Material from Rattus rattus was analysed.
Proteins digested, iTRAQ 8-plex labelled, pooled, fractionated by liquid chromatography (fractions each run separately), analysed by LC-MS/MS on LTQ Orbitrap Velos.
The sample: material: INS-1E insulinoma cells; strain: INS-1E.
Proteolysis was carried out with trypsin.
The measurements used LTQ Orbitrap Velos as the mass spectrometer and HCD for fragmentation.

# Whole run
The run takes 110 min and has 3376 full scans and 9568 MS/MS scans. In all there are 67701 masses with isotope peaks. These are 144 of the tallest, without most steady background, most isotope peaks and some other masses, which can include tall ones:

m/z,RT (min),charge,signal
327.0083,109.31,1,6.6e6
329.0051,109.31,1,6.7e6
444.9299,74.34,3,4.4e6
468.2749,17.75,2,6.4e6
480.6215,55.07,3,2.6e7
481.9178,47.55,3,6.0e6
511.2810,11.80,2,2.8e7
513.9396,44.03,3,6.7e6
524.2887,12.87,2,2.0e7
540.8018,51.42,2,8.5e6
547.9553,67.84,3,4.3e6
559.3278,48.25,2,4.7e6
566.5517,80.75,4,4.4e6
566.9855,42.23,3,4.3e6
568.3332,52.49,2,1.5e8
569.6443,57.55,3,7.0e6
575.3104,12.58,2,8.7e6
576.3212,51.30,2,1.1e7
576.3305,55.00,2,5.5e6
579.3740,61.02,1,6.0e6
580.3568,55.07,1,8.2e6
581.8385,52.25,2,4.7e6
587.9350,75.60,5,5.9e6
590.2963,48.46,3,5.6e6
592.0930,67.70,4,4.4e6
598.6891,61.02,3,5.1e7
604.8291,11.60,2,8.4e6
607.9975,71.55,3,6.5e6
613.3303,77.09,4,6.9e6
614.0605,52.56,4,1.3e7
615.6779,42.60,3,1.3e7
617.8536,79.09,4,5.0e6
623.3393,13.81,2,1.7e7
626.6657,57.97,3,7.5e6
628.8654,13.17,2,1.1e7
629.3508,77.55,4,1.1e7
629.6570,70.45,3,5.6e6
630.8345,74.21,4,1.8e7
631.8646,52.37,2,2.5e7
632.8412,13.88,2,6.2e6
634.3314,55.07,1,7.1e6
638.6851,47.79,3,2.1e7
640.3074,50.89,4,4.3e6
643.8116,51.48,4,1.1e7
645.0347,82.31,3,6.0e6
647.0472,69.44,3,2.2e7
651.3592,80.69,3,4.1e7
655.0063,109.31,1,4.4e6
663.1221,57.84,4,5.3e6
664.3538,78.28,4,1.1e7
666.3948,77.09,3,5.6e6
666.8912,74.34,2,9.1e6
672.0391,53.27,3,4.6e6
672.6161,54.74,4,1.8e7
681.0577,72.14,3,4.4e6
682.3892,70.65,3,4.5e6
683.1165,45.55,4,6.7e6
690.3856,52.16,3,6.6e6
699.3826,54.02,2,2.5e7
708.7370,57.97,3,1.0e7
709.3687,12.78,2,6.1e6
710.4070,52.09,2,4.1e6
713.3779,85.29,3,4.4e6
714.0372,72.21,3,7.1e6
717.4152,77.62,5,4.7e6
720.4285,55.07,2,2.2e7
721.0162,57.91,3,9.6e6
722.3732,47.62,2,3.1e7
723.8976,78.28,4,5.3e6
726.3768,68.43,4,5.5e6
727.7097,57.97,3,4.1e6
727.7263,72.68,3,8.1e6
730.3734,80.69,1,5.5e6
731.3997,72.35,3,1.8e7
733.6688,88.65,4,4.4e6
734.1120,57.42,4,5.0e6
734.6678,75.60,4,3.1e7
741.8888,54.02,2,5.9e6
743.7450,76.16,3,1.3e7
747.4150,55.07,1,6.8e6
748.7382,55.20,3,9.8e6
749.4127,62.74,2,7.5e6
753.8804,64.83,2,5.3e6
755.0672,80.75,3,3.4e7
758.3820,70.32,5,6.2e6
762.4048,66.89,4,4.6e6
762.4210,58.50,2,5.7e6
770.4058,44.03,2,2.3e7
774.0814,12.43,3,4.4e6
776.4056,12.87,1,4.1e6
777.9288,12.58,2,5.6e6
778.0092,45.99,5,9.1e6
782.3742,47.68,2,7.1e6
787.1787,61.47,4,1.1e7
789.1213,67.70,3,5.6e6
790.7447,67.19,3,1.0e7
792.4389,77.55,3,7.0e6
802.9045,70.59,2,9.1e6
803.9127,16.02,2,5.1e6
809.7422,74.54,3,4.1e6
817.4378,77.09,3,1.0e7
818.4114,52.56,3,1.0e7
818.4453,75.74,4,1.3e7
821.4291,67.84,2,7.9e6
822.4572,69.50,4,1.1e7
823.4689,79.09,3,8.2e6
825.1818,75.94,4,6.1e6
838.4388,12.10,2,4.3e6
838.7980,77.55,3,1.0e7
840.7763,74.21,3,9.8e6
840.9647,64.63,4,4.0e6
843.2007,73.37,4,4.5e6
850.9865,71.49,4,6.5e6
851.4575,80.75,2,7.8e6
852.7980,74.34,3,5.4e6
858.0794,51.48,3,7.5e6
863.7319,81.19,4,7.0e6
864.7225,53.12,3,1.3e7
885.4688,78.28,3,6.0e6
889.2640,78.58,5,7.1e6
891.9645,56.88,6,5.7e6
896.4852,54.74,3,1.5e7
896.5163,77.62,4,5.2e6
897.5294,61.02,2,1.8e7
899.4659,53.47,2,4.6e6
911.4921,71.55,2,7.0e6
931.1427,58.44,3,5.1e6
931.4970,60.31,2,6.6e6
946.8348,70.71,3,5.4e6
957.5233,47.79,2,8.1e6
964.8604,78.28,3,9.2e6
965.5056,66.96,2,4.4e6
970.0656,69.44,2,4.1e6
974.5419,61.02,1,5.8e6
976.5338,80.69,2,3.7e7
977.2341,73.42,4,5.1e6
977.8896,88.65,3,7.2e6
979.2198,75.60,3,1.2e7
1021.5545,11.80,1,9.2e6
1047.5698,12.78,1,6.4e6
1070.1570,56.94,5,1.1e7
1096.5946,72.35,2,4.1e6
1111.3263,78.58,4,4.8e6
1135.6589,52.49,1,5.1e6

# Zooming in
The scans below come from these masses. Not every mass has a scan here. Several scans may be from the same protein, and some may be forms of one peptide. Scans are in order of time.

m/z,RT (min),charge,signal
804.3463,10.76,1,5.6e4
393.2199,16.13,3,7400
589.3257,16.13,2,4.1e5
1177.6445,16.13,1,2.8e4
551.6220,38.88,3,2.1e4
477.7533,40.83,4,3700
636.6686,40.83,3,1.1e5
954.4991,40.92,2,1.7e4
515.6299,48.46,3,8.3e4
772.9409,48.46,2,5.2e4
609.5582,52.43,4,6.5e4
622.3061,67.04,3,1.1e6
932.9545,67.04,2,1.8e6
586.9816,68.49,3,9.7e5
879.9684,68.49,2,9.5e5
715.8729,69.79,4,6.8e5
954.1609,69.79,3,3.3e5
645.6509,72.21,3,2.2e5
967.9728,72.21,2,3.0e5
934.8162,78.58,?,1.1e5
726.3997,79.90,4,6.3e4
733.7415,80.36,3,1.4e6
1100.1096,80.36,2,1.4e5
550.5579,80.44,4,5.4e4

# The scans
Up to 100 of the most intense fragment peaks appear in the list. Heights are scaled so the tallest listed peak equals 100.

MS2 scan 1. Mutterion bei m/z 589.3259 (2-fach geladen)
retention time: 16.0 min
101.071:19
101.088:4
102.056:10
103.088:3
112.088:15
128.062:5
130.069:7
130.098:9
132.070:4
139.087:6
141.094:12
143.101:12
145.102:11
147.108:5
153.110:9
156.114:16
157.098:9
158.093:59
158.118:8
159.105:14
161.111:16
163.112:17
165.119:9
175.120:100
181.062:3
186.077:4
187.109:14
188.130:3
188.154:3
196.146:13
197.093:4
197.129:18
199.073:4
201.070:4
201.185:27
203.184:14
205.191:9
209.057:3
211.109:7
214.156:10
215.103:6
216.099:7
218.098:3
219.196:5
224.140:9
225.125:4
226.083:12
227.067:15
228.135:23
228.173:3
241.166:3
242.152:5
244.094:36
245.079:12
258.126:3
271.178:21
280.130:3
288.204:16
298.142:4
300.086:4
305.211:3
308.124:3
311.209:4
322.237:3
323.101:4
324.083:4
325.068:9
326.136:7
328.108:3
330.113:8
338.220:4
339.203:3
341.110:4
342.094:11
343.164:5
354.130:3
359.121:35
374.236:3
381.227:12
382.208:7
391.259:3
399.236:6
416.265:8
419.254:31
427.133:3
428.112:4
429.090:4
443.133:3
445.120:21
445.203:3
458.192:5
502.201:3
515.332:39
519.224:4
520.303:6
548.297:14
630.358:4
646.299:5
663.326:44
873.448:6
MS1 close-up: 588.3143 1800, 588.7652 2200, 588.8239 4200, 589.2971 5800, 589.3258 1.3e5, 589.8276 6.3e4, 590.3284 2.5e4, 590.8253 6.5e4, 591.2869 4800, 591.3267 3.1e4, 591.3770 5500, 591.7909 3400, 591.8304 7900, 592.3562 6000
Interpreted peaks:
175.120 → y1 +R
288.204 → y2 +L
416.265 → y3 +Q
515.332 → y4 +V
630.358 → y5 +D
419.254 → b1 +(+304.21)-N
548.297 → b2 +E
663.326 → b3 +D
158.093 → y1-NH3
271.178 → y2-NH3
399.236 → y3-NH3
646.299 → b3-NH3
391.259 → a1
520.303 → a2
343.164 → internal DVQ
101.071 → imm(Q)
102.056 → imm(E)
112.088 → imm(R-NH3)
305.211 → whole tag
Proposed sequence: (+304.21)-NEDVQLR
Match confidence: 0.99
From: Protein phosphatase 2 scaffold subunit A alpha (Ppp2r1a, A0ABK0M661, Rattus norvegicus)

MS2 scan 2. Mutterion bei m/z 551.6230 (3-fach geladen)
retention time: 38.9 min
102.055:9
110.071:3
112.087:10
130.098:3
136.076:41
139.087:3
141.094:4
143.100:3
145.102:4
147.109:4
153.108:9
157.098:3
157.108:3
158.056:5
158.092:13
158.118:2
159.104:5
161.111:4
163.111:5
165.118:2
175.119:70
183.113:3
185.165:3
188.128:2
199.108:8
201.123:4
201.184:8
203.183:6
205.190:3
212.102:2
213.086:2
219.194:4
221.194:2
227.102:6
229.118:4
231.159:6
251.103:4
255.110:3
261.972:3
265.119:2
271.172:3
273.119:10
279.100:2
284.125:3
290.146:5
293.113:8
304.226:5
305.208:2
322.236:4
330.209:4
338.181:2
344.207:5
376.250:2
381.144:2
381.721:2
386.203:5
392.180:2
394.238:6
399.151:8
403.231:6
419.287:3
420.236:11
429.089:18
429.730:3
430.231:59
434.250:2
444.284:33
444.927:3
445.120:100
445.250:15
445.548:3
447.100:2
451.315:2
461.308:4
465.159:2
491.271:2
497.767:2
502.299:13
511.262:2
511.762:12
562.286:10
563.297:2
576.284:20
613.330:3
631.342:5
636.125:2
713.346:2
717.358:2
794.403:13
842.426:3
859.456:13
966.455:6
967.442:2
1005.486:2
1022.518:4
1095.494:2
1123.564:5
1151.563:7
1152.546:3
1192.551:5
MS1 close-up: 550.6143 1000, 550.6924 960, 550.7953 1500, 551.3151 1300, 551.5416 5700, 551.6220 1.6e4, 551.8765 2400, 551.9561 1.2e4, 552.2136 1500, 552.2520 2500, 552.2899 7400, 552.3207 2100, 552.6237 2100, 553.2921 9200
Interpreted peaks:
175.119 → y1 +R
290.146 → y2 +D
403.231 → y3 +L
502.299 → y4 +V
631.342 → y5 +E
794.403 → y6 +Y
966.455 → y8 +GD
1095.494 → y9 +E
1192.551 → y10 +P
461.308 → b1 +(+304.21)-R
231.159 → b1(2+)
344.207 → b3(2+) +PE
859.456 → b5 +GD
430.231 → b5(2+)
1022.518 → b6 +Y
511.762 → b6(2+)
1151.563 → b7 +E
576.284 → b7(2+)
157.108 → y1-H2O
158.092 → y1-NH3
273.119 → y2-NH3
386.203 → y3-NH3
613.330 → y5-H2O
271.172 → b2-NH3(2+)
842.426 → b5-NH3
1005.486 → b6-NH3
1123.564 → a7
199.108 → internal PE-CO
201.123 → internal EV-CO
227.102 → internal PE
229.118 → internal EV
251.103 → internal DY-CO
265.119 → internal YE-CO
279.100 → internal DY
284.125 → internal PEG
293.113 → internal YE
392.180 → internal YEV
399.151 → internal PEGD
465.159 → internal EGDY
102.055 → imm(E)
112.087 → imm(R-NH3)
136.076 → imm(Y)
305.208 → whole tag
Proposed sequence: (+304.21)-RPEGDYEVLDR
Match confidence: 0.99
From: Golgin B1 (Golgb1, G3V6A8, Rattus norvegicus)

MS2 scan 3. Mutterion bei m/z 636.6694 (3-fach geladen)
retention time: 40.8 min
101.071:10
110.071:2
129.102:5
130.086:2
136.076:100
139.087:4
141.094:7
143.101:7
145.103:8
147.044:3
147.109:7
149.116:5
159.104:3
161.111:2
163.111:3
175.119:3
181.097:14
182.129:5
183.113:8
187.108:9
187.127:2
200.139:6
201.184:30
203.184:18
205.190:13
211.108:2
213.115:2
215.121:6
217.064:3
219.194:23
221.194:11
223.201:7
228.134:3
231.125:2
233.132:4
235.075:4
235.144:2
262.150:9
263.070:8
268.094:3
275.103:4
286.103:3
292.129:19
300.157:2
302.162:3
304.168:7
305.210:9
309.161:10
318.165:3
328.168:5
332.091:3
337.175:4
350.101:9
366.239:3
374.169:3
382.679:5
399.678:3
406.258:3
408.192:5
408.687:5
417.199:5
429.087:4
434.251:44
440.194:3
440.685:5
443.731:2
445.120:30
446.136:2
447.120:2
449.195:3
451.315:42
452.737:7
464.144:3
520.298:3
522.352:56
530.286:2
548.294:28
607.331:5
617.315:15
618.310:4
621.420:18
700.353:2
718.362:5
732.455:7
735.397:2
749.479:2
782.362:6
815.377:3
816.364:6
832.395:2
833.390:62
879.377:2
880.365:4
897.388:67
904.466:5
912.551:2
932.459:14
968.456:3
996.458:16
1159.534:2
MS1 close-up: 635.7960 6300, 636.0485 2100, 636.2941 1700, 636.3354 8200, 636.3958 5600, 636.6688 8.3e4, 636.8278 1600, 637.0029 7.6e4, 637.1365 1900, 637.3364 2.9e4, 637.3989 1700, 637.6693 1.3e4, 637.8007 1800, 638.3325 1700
Interpreted peaks:
451.315 → y1 +K(+304.21)
522.352 → y2 +A
621.420 → y3 +V
749.479 → y4 +Q
912.551 → y5 +Y
434.251 → b1 +(+304.21)-E
548.294 → b2 +N
782.362 → b4 +SM(+15.99)
897.388 → b5 +D
996.458 → b6 +V
732.455 → y4-NH3
530.286 → b2-H2O
617.315 → b3-H2O
718.362 → b4-CH4SO
833.390 → b5-CH4SO
879.377 → b5-H2O
880.365 → b5-NH3
932.459 → b6-CH4SO
406.258 → a1
520.298 → a2
607.331 → a3
968.456 → a6
200.139 → internal QV-CO
217.064 → internal SM(+15.99)-H2O
228.134 → internal QV
235.075 → internal SM(+15.99)
263.070 → internal M(+15.99)D
292.129 → internal YQ
332.091 → internal SM(+15.99)D-H2O
350.101 → internal SM(+15.99)D
464.144 → internal NSM(+15.99)D
101.071 → imm(Q)
136.076 → imm(Y)
305.210 → whole tag
618.310 → b3-H2O+i
Proposed sequence: (+304.21)-ENSM(+15.99)DVYQVAK(+304.21)
Match confidence: 0.99
From: Receptor-type tyrosine-protein phosphatase zeta (Ptprz1, Q62656, Rattus norvegicus)

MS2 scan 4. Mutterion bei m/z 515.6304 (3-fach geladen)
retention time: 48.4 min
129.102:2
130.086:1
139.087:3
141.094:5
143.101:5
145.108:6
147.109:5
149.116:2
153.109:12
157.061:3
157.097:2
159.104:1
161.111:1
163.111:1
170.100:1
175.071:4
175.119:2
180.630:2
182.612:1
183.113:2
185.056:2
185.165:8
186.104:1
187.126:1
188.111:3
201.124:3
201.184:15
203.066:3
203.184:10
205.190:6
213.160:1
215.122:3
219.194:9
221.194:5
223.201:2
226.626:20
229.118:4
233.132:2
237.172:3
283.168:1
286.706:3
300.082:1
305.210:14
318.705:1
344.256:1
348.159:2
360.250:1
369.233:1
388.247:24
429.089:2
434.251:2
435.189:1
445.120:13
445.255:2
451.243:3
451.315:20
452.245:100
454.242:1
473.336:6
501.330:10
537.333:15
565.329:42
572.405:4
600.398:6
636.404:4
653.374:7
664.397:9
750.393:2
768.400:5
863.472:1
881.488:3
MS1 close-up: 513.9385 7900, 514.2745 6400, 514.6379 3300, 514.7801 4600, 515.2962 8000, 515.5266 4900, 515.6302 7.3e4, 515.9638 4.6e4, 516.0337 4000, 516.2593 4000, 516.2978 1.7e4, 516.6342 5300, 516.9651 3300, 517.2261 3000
Interpreted peaks:
451.315 → y1 +K(+304.21)
653.374 → y3 +SD
768.400 → y4 +D
881.488 → y5 +L
452.245 → b1 +(+304.21)-M(+15.99)
565.329 → b2 +L
664.397 → b3 +V
750.393 → y4-H2O
863.472 → y5-H2O
501.330 → b2-CH4SO
600.398 → b3-CH4SO
537.333 → a2
636.404 → a3
175.071 → internal DS-CO
185.056 → internal DS-H2O
185.165 → internal LV-CO
201.124 → internal LD-CO
203.066 → internal DS
213.160 → internal LV
229.118 → internal LD
305.210 → whole tag
Proposed sequence: (+304.21)-M(+15.99)LVLDSDK(+304.21)
Match confidence: 0.99
From: Mitogen-activated protein kinase 14 (Mapk14, Q56A33, Rattus norvegicus)

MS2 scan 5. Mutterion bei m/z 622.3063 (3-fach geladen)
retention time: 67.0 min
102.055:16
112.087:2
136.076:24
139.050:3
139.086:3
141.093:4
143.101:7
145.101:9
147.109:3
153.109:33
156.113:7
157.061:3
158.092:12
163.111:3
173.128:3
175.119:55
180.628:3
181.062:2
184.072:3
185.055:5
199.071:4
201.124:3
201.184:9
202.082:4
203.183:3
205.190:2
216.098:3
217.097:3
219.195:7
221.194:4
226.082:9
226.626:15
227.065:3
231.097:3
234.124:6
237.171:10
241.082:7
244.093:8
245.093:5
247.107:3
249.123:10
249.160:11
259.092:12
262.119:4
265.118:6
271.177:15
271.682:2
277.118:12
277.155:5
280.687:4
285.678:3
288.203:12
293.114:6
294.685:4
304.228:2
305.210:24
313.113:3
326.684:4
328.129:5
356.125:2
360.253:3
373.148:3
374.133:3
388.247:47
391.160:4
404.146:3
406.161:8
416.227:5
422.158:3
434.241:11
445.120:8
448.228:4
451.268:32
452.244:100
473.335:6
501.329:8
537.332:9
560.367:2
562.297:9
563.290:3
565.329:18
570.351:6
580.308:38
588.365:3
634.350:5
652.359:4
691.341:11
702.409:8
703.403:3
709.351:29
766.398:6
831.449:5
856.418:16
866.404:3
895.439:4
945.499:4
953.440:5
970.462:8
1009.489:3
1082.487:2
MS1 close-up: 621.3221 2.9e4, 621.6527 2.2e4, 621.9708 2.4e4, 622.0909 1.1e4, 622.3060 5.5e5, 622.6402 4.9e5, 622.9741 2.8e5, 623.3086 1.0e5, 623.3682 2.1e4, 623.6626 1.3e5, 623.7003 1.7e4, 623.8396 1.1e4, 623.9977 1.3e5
Interpreted peaks:
175.119 → y1 +R
288.203 → y2 +L
451.268 → y3 +Y
580.308 → y4 +E
709.351 → y5 +E
856.418 → y6 +F
970.462 → y7 +N
452.244 → b1 +(+304.21)-M(+15.99)
565.329 → b2 +L
652.359 → b3 +S
766.398 → b4 +N
895.439 → b5 +E
1009.489 → b6 +N
158.092 → y1-NH3
271.177 → y2-NH3
434.241 → y3-NH3
562.297 → y4-H2O
563.290 → y4-NH3
691.341 → y5-H2O
953.440 → y7-NH3
1082.487 → y8-NH3
501.329 → b2-CH4SO
588.365 → b3-CH4SO
634.350 → b3-H2O
702.409 → b4-CH4SO
831.449 → b5-CH4SO
945.499 → b6-CH4SO
537.332 → a2
173.128 → internal LS-CO
184.072 → internal SN-H2O
201.124 → internal LS
202.082 → internal SN
216.098 → internal NE-CO
226.082 → internal NE-H2O
231.097 → internal EE-CO
234.124 → internal NF-CO
241.082 → internal EE-H2O
244.093 → internal NE
249.123 → internal FE-CO
249.160 → internal YL-CO
259.092 → internal EE
262.119 → internal NF
265.118 → internal EY-CO
277.118 → internal FE
277.155 → internal YL
293.114 → internal EY
373.148 → internal ENF-H2O
391.160 → internal ENF
404.146 → internal EEY-H2O
406.161 → internal FEE
422.158 → internal EEY
102.055 → imm(E)
112.087 → imm(R-NH3)
136.076 → imm(Y)
305.210 → whole tag
703.403 → b4-CH4SO+i
Proposed sequence: (+304.21)-M(+15.99)LSNENFEEYLR
Match confidence: 0.99
From: Retinol-binding protein 1 (Rbp1, P02696, Rattus norvegicus)

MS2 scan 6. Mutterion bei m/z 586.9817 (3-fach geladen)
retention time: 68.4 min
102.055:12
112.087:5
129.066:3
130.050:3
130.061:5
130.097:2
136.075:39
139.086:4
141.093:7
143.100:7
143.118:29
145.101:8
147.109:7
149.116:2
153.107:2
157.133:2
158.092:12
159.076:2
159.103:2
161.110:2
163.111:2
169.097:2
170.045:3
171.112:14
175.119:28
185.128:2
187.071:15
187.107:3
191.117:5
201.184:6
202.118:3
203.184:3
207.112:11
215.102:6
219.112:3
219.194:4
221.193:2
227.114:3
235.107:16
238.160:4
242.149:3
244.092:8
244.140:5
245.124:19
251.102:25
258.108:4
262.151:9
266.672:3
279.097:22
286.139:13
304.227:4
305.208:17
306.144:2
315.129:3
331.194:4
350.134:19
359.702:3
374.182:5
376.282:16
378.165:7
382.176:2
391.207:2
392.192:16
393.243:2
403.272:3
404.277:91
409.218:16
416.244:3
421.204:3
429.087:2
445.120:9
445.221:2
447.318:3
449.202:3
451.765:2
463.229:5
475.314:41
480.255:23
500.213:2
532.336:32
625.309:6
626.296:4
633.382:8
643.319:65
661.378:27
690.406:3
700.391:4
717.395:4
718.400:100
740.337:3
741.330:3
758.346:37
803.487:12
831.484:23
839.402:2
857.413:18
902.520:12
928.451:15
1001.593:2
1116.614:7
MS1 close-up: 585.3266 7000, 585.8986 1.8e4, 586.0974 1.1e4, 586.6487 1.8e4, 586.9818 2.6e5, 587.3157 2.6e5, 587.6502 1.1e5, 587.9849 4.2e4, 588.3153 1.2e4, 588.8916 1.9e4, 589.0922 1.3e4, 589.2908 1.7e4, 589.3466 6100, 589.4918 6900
Interpreted peaks:
175.119 → y1 +R
262.151 → y2 +S
409.218 → y3 +F
480.255 → y4 +A
643.319 → y5 +Y
758.346 → y6 +D
857.413 → y7 +V
928.451 → y8 +A
404.277 → b1 +(+304.21)-V
475.314 → b2 +A
532.336 → b3 +G
661.378 → b4 +E
718.400 → b5 +G
831.484 → b6 +L
902.520 → b7 +A
1001.593 → b8 +V
1116.614 → b9 +D
158.092 → y1-NH3
244.140 → y2-H2O
245.124 → y2-NH3
391.207 → y3-H2O
392.192 → y3-NH3
463.229 → y4-NH3
625.309 → y5-H2O
626.296 → y5-NH3
740.337 → y6-H2O
839.402 → y7-H2O
700.391 → b5-H2O
376.282 → a1
447.318 → a2
633.382 → a4
690.406 → a5
803.487 → a6
129.066 → internal AG
143.118 → internal GL-CO
157.133 → internal LA-CO
159.076 → internal GE-CO
171.112 → internal GL
185.128 → internal LA
187.071 → internal GE
187.107 → internal VD-CO
191.117 → internal AF-CO
207.112 → internal YA-CO
215.102 → internal VD
219.112 → internal AF
235.107 → internal YA
242.149 → internal GLA
244.092 → internal GEG
251.102 → internal DY-CO
258.108 → internal AGE
279.097 → internal DY
286.139 → internal AVD
306.144 → internal AFS
315.129 → internal AGEG
350.134 → internal DYA
378.165 → internal VDY
382.176 → internal YAF
449.202 → internal AVDY
102.055 → imm(E)
112.087 → imm(R-NH3)
136.075 → imm(Y)
305.208 → whole tag
741.330 → y6-H2O+i
Proposed sequence: (+304.21)-VAGEGLAVDYAFSR
Match confidence: 0.99
From: AP-3 complex subunit beta (Ap3b2, A0ABK0LE23, Rattus norvegicus)

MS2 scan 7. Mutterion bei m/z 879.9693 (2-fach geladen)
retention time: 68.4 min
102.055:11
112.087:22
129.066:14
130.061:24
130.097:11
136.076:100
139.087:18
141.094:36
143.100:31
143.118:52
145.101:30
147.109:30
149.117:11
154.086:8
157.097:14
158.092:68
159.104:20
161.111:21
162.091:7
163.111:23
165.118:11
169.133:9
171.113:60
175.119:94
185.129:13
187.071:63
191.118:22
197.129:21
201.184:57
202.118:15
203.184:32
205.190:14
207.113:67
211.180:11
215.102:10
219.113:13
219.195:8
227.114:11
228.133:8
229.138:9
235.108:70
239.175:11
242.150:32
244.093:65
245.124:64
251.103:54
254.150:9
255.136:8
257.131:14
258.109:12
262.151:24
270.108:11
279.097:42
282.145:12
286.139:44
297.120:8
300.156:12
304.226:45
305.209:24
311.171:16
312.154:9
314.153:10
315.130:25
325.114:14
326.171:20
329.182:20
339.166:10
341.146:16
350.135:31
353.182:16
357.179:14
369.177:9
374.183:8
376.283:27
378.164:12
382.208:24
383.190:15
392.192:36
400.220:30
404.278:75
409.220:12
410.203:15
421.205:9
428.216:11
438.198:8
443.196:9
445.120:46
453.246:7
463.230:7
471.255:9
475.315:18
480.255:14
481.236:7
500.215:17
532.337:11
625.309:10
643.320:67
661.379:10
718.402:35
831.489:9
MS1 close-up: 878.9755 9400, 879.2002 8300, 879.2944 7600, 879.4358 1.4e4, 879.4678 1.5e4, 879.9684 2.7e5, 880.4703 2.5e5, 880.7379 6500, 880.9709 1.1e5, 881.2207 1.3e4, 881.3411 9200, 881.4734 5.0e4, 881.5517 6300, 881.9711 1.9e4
Same neutral mass as scan 6, in a different charge state and at about the same time. Recurring here: scan 6's b4, b5, b6, y1, y2, y3, y4 and y5.
Interpreted peaks:
175.119 → y1 +R
262.151 → y2 +S
409.220 → y3 +F
480.255 → y4 +A
643.320 → y5 +Y
404.278 → b1 +(+304.21)-V
475.315 → b2 +A
532.337 → b3 +G
661.379 → b4 +E
718.402 → b5 +G
831.489 → b6 +L
158.092 → y1-NH3
245.124 → y2-NH3
392.192 → y3-NH3
463.230 → y4-NH3
625.309 → y5-H2O
376.283 → a1
242.150 → internal GLA
244.093 → internal GEG
258.109 → internal AGE
282.145 → internal EGL-H2O
286.139 → internal AVD
300.156 → internal EGL
315.130 → internal AGEG
350.135 → internal DYA
357.179 → internal GEGL
378.164 → internal VDY
102.055 → imm(E)
112.087 → imm(R-NH3)
136.076 → imm(Y)
305.209 → whole tag
Proposed sequence: (+304.21)-VAGEGLAVDYAFSR
Match confidence: 0.99
From: AP-3 complex subunit beta (Ap3b2, A0ABK0LE23, Rattus norvegicus)

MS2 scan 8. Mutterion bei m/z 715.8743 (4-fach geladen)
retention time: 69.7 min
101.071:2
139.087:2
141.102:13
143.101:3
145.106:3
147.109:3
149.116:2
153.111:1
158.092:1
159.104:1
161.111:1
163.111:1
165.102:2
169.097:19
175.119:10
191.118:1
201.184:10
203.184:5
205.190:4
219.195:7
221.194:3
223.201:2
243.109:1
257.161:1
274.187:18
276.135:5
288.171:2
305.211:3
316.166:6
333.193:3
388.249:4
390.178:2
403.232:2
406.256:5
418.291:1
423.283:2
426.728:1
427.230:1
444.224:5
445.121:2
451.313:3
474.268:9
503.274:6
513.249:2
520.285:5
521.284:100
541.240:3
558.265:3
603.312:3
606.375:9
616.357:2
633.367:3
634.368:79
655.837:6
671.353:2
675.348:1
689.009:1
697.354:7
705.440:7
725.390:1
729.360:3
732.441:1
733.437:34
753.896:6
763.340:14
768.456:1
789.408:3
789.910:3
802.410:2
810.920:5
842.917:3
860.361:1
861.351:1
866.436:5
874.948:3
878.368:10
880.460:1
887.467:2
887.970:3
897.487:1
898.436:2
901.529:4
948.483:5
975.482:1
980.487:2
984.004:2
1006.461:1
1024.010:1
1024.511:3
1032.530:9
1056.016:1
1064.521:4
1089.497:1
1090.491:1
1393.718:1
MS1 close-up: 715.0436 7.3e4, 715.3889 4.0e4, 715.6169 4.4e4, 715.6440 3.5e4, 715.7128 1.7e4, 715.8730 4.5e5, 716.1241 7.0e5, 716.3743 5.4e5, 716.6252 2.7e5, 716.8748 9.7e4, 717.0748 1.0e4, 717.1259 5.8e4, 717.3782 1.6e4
Interpreted peaks:
175.119 → y1 +R
274.187 → y2 +V
403.232 → y3 +E
474.268 → y4 +A
603.312 → y5 +E
763.340 → y6 +C(+57.02)
878.368 → y7 +D
655.837 → y8(2+) +K(+304.21)
729.360 → y9(2+) +M(+15.99)
842.917 → y11(2+) +NL
980.487 → y13(2+) +FQ
1064.521 → y15(2+) +PA
406.256 → b1 +(+304.21)-T
521.284 → b2 +D
634.368 → b3 +L
733.437 → b4 +V
901.529 → b6 +PA
158.092 → y1-NH3
257.161 → y2-NH3
860.361 → y7-H2O
861.351 → y7-NH3
1393.718 → y9-CH4SO
697.354 → y9-CH4SO(2+)
810.920 → y11-CH4SO(2+)
898.436 → y12-NH3(2+)
948.483 → y13-CH4SO(2+)
1032.530 → y15-CH4SO(2+)
1056.016 → y15-NH3(2+)
503.274 → b2-H2O
616.357 → b3-H2O
606.375 → a3
705.440 → a4
141.102 → internal PA-CO
169.097 → internal PA
243.109 → internal QN
276.135 → internal FQ
316.166 → internal PAF
390.178 → internal FQN
444.224 → internal PAFQ
558.265 → internal PAFQN
671.353 → internal PAFQNL
101.071 → imm(Q)
305.211 → whole tag
Proposed sequence: (+304.21)-TDLVPAFQNLM(+15.99)K(+304.21)DC(+57.02)EAEVR
Match confidence: 0.99
From: Protein phosphatase 2 scaffold subunit A alpha (Ppp2r1a, A0ABK0M661, Rattus norvegicus)

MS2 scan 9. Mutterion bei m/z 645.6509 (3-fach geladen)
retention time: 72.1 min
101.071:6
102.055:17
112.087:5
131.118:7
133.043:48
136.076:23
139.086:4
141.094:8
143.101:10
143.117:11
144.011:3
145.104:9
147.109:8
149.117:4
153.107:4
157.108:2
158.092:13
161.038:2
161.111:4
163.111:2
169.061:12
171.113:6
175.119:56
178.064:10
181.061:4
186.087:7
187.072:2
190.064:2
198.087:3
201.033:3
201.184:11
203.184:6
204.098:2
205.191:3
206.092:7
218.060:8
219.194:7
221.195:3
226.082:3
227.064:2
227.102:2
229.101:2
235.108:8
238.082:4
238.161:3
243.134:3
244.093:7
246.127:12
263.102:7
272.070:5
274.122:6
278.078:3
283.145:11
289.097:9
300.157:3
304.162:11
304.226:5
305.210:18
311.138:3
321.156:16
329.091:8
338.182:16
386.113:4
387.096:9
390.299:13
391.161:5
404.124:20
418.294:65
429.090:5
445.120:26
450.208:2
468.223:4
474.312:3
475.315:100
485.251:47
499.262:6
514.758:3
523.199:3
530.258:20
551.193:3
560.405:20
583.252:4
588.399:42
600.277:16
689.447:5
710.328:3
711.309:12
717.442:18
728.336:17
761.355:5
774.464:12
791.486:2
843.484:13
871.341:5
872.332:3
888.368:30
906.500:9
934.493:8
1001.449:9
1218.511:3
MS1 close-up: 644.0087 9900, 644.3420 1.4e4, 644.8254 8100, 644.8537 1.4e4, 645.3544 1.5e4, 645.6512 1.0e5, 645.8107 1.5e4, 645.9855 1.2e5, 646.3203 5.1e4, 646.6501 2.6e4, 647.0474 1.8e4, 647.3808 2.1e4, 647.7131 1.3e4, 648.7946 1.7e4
Interpreted peaks:
175.119 → y1 +R
338.182 → y2 +Y
485.251 → y3 +F
243.134 → y3(2+)
600.277 → y4 +D
728.336 → y5 +Q
888.368 → y6 +C(+57.02)
1001.449 → y7 +L
1218.511 → y9 +GC(+57.02)
418.294 → b1 +(+304.21)-I
475.315 → b2 +G
588.399 → b3 +L
717.442 → b4 +E
774.464 → b5 +G
934.493 → b6 +C(+57.02)
157.108 → y1-H2O
158.092 → y1-NH3
321.156 → y2-NH3
468.223 → y3-NH3
583.252 → y4-NH3
710.328 → y5-H2O
711.309 → y5-NH3
871.341 → y6-NH3
390.299 → a1
560.405 → a3
689.447 → a4
906.500 → a6
143.117 → internal GL-CO
169.061 → internal EG-H2O
171.113 → internal GL
187.072 → internal EG
190.064 → internal GC(+57.02)-CO
218.060 → internal GC(+57.02)
235.108 → internal DF-CO
244.093 → internal QD
246.127 → internal C(+57.02)L-CO
263.102 → internal DF
274.122 → internal C(+57.02)L
283.145 → internal FY-CO
289.097 → internal C(+57.02)Q
300.157 → internal GLE
311.138 → internal FY
391.161 → internal QDF
404.124 → internal C(+57.02)QD
551.193 → internal C(+57.02)QDF
101.071 → imm(Q)
102.055 → imm(E)
112.087 → imm(R-NH3)
133.043 → imm(C(cam))
136.076 → imm(Y)
305.210 → whole tag
872.332 → y6-NH3+i
Proposed sequence: (+304.21)-IGLEGC(+57.02)LC(+57.02)QDFYR
Match confidence: 0.99
From: Cleavage and polyadenylation specificity factor subunit 2 (Cpsf2, A0A0G2KA08, Rattus norvegicus)

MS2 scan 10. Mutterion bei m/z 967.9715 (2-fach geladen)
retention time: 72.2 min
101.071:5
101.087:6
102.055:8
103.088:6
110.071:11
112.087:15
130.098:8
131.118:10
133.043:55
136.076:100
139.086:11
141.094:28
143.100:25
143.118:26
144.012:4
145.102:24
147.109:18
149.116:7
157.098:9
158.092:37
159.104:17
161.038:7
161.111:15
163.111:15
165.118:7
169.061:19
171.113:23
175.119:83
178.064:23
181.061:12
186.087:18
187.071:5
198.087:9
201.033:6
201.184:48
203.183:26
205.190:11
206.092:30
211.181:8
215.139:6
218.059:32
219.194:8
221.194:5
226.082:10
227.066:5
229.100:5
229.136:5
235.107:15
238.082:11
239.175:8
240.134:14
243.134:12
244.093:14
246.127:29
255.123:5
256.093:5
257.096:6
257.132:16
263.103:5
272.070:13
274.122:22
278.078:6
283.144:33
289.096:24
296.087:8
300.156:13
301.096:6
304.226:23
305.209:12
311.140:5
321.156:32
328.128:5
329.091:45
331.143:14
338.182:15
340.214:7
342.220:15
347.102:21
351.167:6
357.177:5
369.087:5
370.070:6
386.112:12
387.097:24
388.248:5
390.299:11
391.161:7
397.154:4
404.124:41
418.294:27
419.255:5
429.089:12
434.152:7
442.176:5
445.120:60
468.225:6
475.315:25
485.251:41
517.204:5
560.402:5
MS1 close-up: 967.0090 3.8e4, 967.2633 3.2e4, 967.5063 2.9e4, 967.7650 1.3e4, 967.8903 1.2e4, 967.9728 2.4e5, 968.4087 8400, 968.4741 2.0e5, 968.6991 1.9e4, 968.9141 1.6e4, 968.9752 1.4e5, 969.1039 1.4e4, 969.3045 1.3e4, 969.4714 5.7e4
The same neutral mass as scan 9, at another charge and at about the same time. Shared peaks include scan 9's b1, b2, y1, y2 and y3.
Interpreted peaks:
175.119 → y1 +R
338.182 → y2 +Y
485.251 → y3 +F
418.294 → b1 +(+304.21)-I
475.315 → b2 +G
158.092 → y1-NH3
321.156 → y2-NH3
468.225 → y3-NH3
390.299 → a1
560.402 → a3
300.156 → internal GLE
329.091 → internal EGC(+57.02)-H2O
331.143 → internal GC(+57.02)L
347.102 → internal EGC(+57.02)
357.177 → internal GLEG
391.161 → internal QDF
404.124 → internal C(+57.02)QD
434.152 → internal C(+57.02)LC(+57.02)
517.204 → internal LC(+57.02)QD
101.071 → imm(Q)
102.055 → imm(E)
112.087 → imm(R-NH3)
133.043 → imm(C(cam))
136.076 → imm(Y)
305.209 → whole tag
Proposed sequence: (+304.21)-IGLEGC(+57.02)LC(+57.02)QDFYR
Match confidence: 0.90
From: Cleavage and polyadenylation specificity factor subunit 2 (Cpsf2, A0A0G2KA08, Rattus norvegicus)

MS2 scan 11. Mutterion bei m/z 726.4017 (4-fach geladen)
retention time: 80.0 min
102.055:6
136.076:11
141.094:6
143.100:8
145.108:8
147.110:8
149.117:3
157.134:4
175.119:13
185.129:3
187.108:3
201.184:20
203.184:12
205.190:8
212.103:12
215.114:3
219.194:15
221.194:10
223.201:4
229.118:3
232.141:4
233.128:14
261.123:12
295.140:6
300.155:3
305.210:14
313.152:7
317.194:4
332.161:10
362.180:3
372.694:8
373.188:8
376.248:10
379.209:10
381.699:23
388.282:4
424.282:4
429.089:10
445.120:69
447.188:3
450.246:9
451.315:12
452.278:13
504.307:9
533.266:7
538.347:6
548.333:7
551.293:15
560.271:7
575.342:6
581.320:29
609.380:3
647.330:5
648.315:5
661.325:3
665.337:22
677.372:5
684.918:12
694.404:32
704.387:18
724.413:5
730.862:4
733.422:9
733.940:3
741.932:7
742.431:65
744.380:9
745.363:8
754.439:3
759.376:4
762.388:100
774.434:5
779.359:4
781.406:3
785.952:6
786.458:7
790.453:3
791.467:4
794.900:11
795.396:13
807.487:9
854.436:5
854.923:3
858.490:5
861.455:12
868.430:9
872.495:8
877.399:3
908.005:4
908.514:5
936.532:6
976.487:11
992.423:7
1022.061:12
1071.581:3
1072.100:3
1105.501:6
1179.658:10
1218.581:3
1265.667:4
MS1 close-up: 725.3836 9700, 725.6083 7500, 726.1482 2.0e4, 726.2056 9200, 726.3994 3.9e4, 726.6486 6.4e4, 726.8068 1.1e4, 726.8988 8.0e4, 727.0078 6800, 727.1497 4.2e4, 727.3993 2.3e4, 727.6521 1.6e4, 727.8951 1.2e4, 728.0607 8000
Interpreted peaks:
175.119 → y1 +R
317.194 → y3 +AA
533.266 → y5 +SE
661.325 → y6 +Q
877.399 → y8 +DT
992.423 → y9 +D
1105.501 → y10 +L
1218.581 → y11 +L
376.248 → b1 +(+304.21)-A
504.307 → b2 +Q
575.342 → b3 +A
704.387 → b4 +E
785.952 → b9(2+)
754.439 → internal SSFK(+304.21)
102.055 → imm(E)
305.210 → whole tag
786.458 → b9(2+)+i
Proposed sequence: (+304.21)-AQAELSSFK(+304.21)ILLDDTQSEAAR selected as M+1
Match confidence: 0.98
From: Golgin B1 (Golgb1, G3V6A8, Rattus norvegicus)

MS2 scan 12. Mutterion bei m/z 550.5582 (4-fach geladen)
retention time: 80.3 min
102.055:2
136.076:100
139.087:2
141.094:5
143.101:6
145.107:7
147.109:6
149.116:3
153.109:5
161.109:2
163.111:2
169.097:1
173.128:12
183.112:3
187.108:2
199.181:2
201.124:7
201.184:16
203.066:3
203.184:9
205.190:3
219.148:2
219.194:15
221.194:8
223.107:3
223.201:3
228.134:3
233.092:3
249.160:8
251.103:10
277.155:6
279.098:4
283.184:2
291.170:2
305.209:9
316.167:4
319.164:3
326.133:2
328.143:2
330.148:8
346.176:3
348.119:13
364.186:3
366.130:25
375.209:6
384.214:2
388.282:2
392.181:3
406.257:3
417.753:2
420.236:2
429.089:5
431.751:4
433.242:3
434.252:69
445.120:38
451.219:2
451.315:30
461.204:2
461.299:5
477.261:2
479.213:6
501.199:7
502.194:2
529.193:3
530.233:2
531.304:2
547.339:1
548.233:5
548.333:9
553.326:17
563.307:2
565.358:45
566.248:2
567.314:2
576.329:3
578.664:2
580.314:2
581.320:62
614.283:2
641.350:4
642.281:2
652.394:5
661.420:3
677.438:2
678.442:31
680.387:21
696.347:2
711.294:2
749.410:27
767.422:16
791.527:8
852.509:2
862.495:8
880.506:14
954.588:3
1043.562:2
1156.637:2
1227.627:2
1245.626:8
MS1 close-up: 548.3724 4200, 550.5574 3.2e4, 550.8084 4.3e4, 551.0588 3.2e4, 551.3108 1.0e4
Interpreted peaks:
451.315 → y1 +K(+304.21)
565.358 → y2 +N
283.184 → y2(2+)
678.442 → y3 +L
791.527 → y4 +I
954.588 → y5 +Y
1156.637 → y7 +SD
434.252 → b1 +(+304.21)-E
581.320 → b2 +F
680.387 → b3 +V
767.422 → b4 +S
880.506 → b5 +L
1043.562 → b6 +Y
1245.626 → b8 +SD
547.339 → y2-H2O
548.333 → y2-NH3
661.420 → y3-NH3
563.307 → b2-H2O
749.410 → b4-H2O
862.495 → b5-H2O
1227.627 → b8-H2O
406.257 → a1
553.326 → a2
652.394 → a3
852.509 → a5
169.097 → internal VS-H2O
173.128 → internal SL-CO
183.112 → internal SL-H2O
187.108 → internal VS
201.124 → internal SL
203.066 → internal SD
223.107 → internal YS-CO
228.134 → internal LN
233.092 → internal YS-H2O
249.160 → internal LY-CO
251.103 → internal YS
277.155 → internal LY
279.098 → internal DY
346.176 → internal SLY-H2O
348.119 → internal YSD-H2O
364.186 → internal SLY
366.130 → internal YSD
392.181 → internal DYI
451.219 → internal SLYS
479.213 → internal LYSD
529.193 → internal YSDY
102.055 → imm(E)
136.076 → imm(Y)
305.209 → whole tag
Proposed sequence: (+304.21)-EFVSLYSDYILNK(+304.21)
Match confidence: 0.99
From: Ubiquitin-protein ligase E3A (Ube3a, A0ABK0L068, Rattus norvegicus)

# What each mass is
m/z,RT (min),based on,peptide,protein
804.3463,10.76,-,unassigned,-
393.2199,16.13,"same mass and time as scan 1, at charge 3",(+304.21)-NEDVQLR,Ppp2r1a
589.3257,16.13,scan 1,(+304.21)-NEDVQLR,Ppp2r1a
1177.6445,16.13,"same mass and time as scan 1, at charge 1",(+304.21)-NEDVQLR,Ppp2r1a
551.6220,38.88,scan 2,(+304.21)-RPEGDYEVLDR,Golgb1
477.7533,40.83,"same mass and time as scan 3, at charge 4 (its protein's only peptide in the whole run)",(+304.21)-ENSM(+15.99)DVYQVAK(+304.21),Ptprz1 (rests on one peptide)
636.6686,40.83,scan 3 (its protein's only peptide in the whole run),(+304.21)-ENSM(+15.99)DVYQVAK(+304.21),Ptprz1 (rests on one peptide)
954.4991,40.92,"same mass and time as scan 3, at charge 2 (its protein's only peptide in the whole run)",(+304.21)-ENSM(+15.99)DVYQVAK(+304.21),Ptprz1 (rests on one peptide)
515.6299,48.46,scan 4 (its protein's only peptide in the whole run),(+304.21)-M(+15.99)LVLDSDK(+304.21),Mapk14 (rests on one peptide)
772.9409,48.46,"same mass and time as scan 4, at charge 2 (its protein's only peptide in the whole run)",(+304.21)-M(+15.99)LVLDSDK(+304.21),Mapk14 (rests on one peptide)
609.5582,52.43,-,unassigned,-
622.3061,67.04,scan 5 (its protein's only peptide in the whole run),(+304.21)-M(+15.99)LSNENFEEYLR,Rbp1 (rests on one peptide)
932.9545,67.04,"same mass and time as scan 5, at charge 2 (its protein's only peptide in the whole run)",(+304.21)-M(+15.99)LSNENFEEYLR,Rbp1 (rests on one peptide)
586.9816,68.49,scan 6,(+304.21)-VAGEGLAVDYAFSR,Ap3b2
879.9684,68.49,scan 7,(+304.21)-VAGEGLAVDYAFSR,Ap3b2
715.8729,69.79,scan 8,(+304.21)-TDLVPAFQNLM(+15.99)K(+304.21)DC(+57.02)EAEVR,Ppp2r1a
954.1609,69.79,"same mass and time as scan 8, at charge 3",(+304.21)-TDLVPAFQNLM(+15.99)K(+304.21)DC(+57.02)EAEVR,Ppp2r1a
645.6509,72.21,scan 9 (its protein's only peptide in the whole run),(+304.21)-IGLEGC(+57.02)LC(+57.02)QDFYR,Cpsf2 (rests on one peptide)
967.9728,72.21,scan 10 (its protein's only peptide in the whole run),(+304.21)-IGLEGC(+57.02)LC(+57.02)QDFYR,Cpsf2 (rests on one peptide)
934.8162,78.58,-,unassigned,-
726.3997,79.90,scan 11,(+304.21)-AQAELSSFK(+304.21)ILLDDTQSEAAR selected as M+1,Golgb1
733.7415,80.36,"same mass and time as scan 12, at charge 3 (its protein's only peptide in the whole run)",(+304.21)-EFVSLYSDYILNK(+304.21),Ube3a (rests on one peptide)
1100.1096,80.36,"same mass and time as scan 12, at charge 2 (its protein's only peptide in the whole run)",(+304.21)-EFVSLYSDYILNK(+304.21),Ube3a (rests on one peptide)
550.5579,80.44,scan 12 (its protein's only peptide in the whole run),(+304.21)-EFVSLYSDYILNK(+304.21),Ube3a (rests on one peptide)

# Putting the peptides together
- Scans 1 and 8: 2 peptides of Protein phosphatase 2 scaffold subunit A alpha (Ppp2r1a, A0ABK0M661, Rattus norvegicus). These scans cover residues 22-28 and 281-299 of its 593 residues.
- Scans 2 and 11: 2 peptides of Golgin B1 (Golgb1, G3V6A8, Rattus norvegicus). These scans cover residues 585-595 and 2050-2070 of its 3228 residues.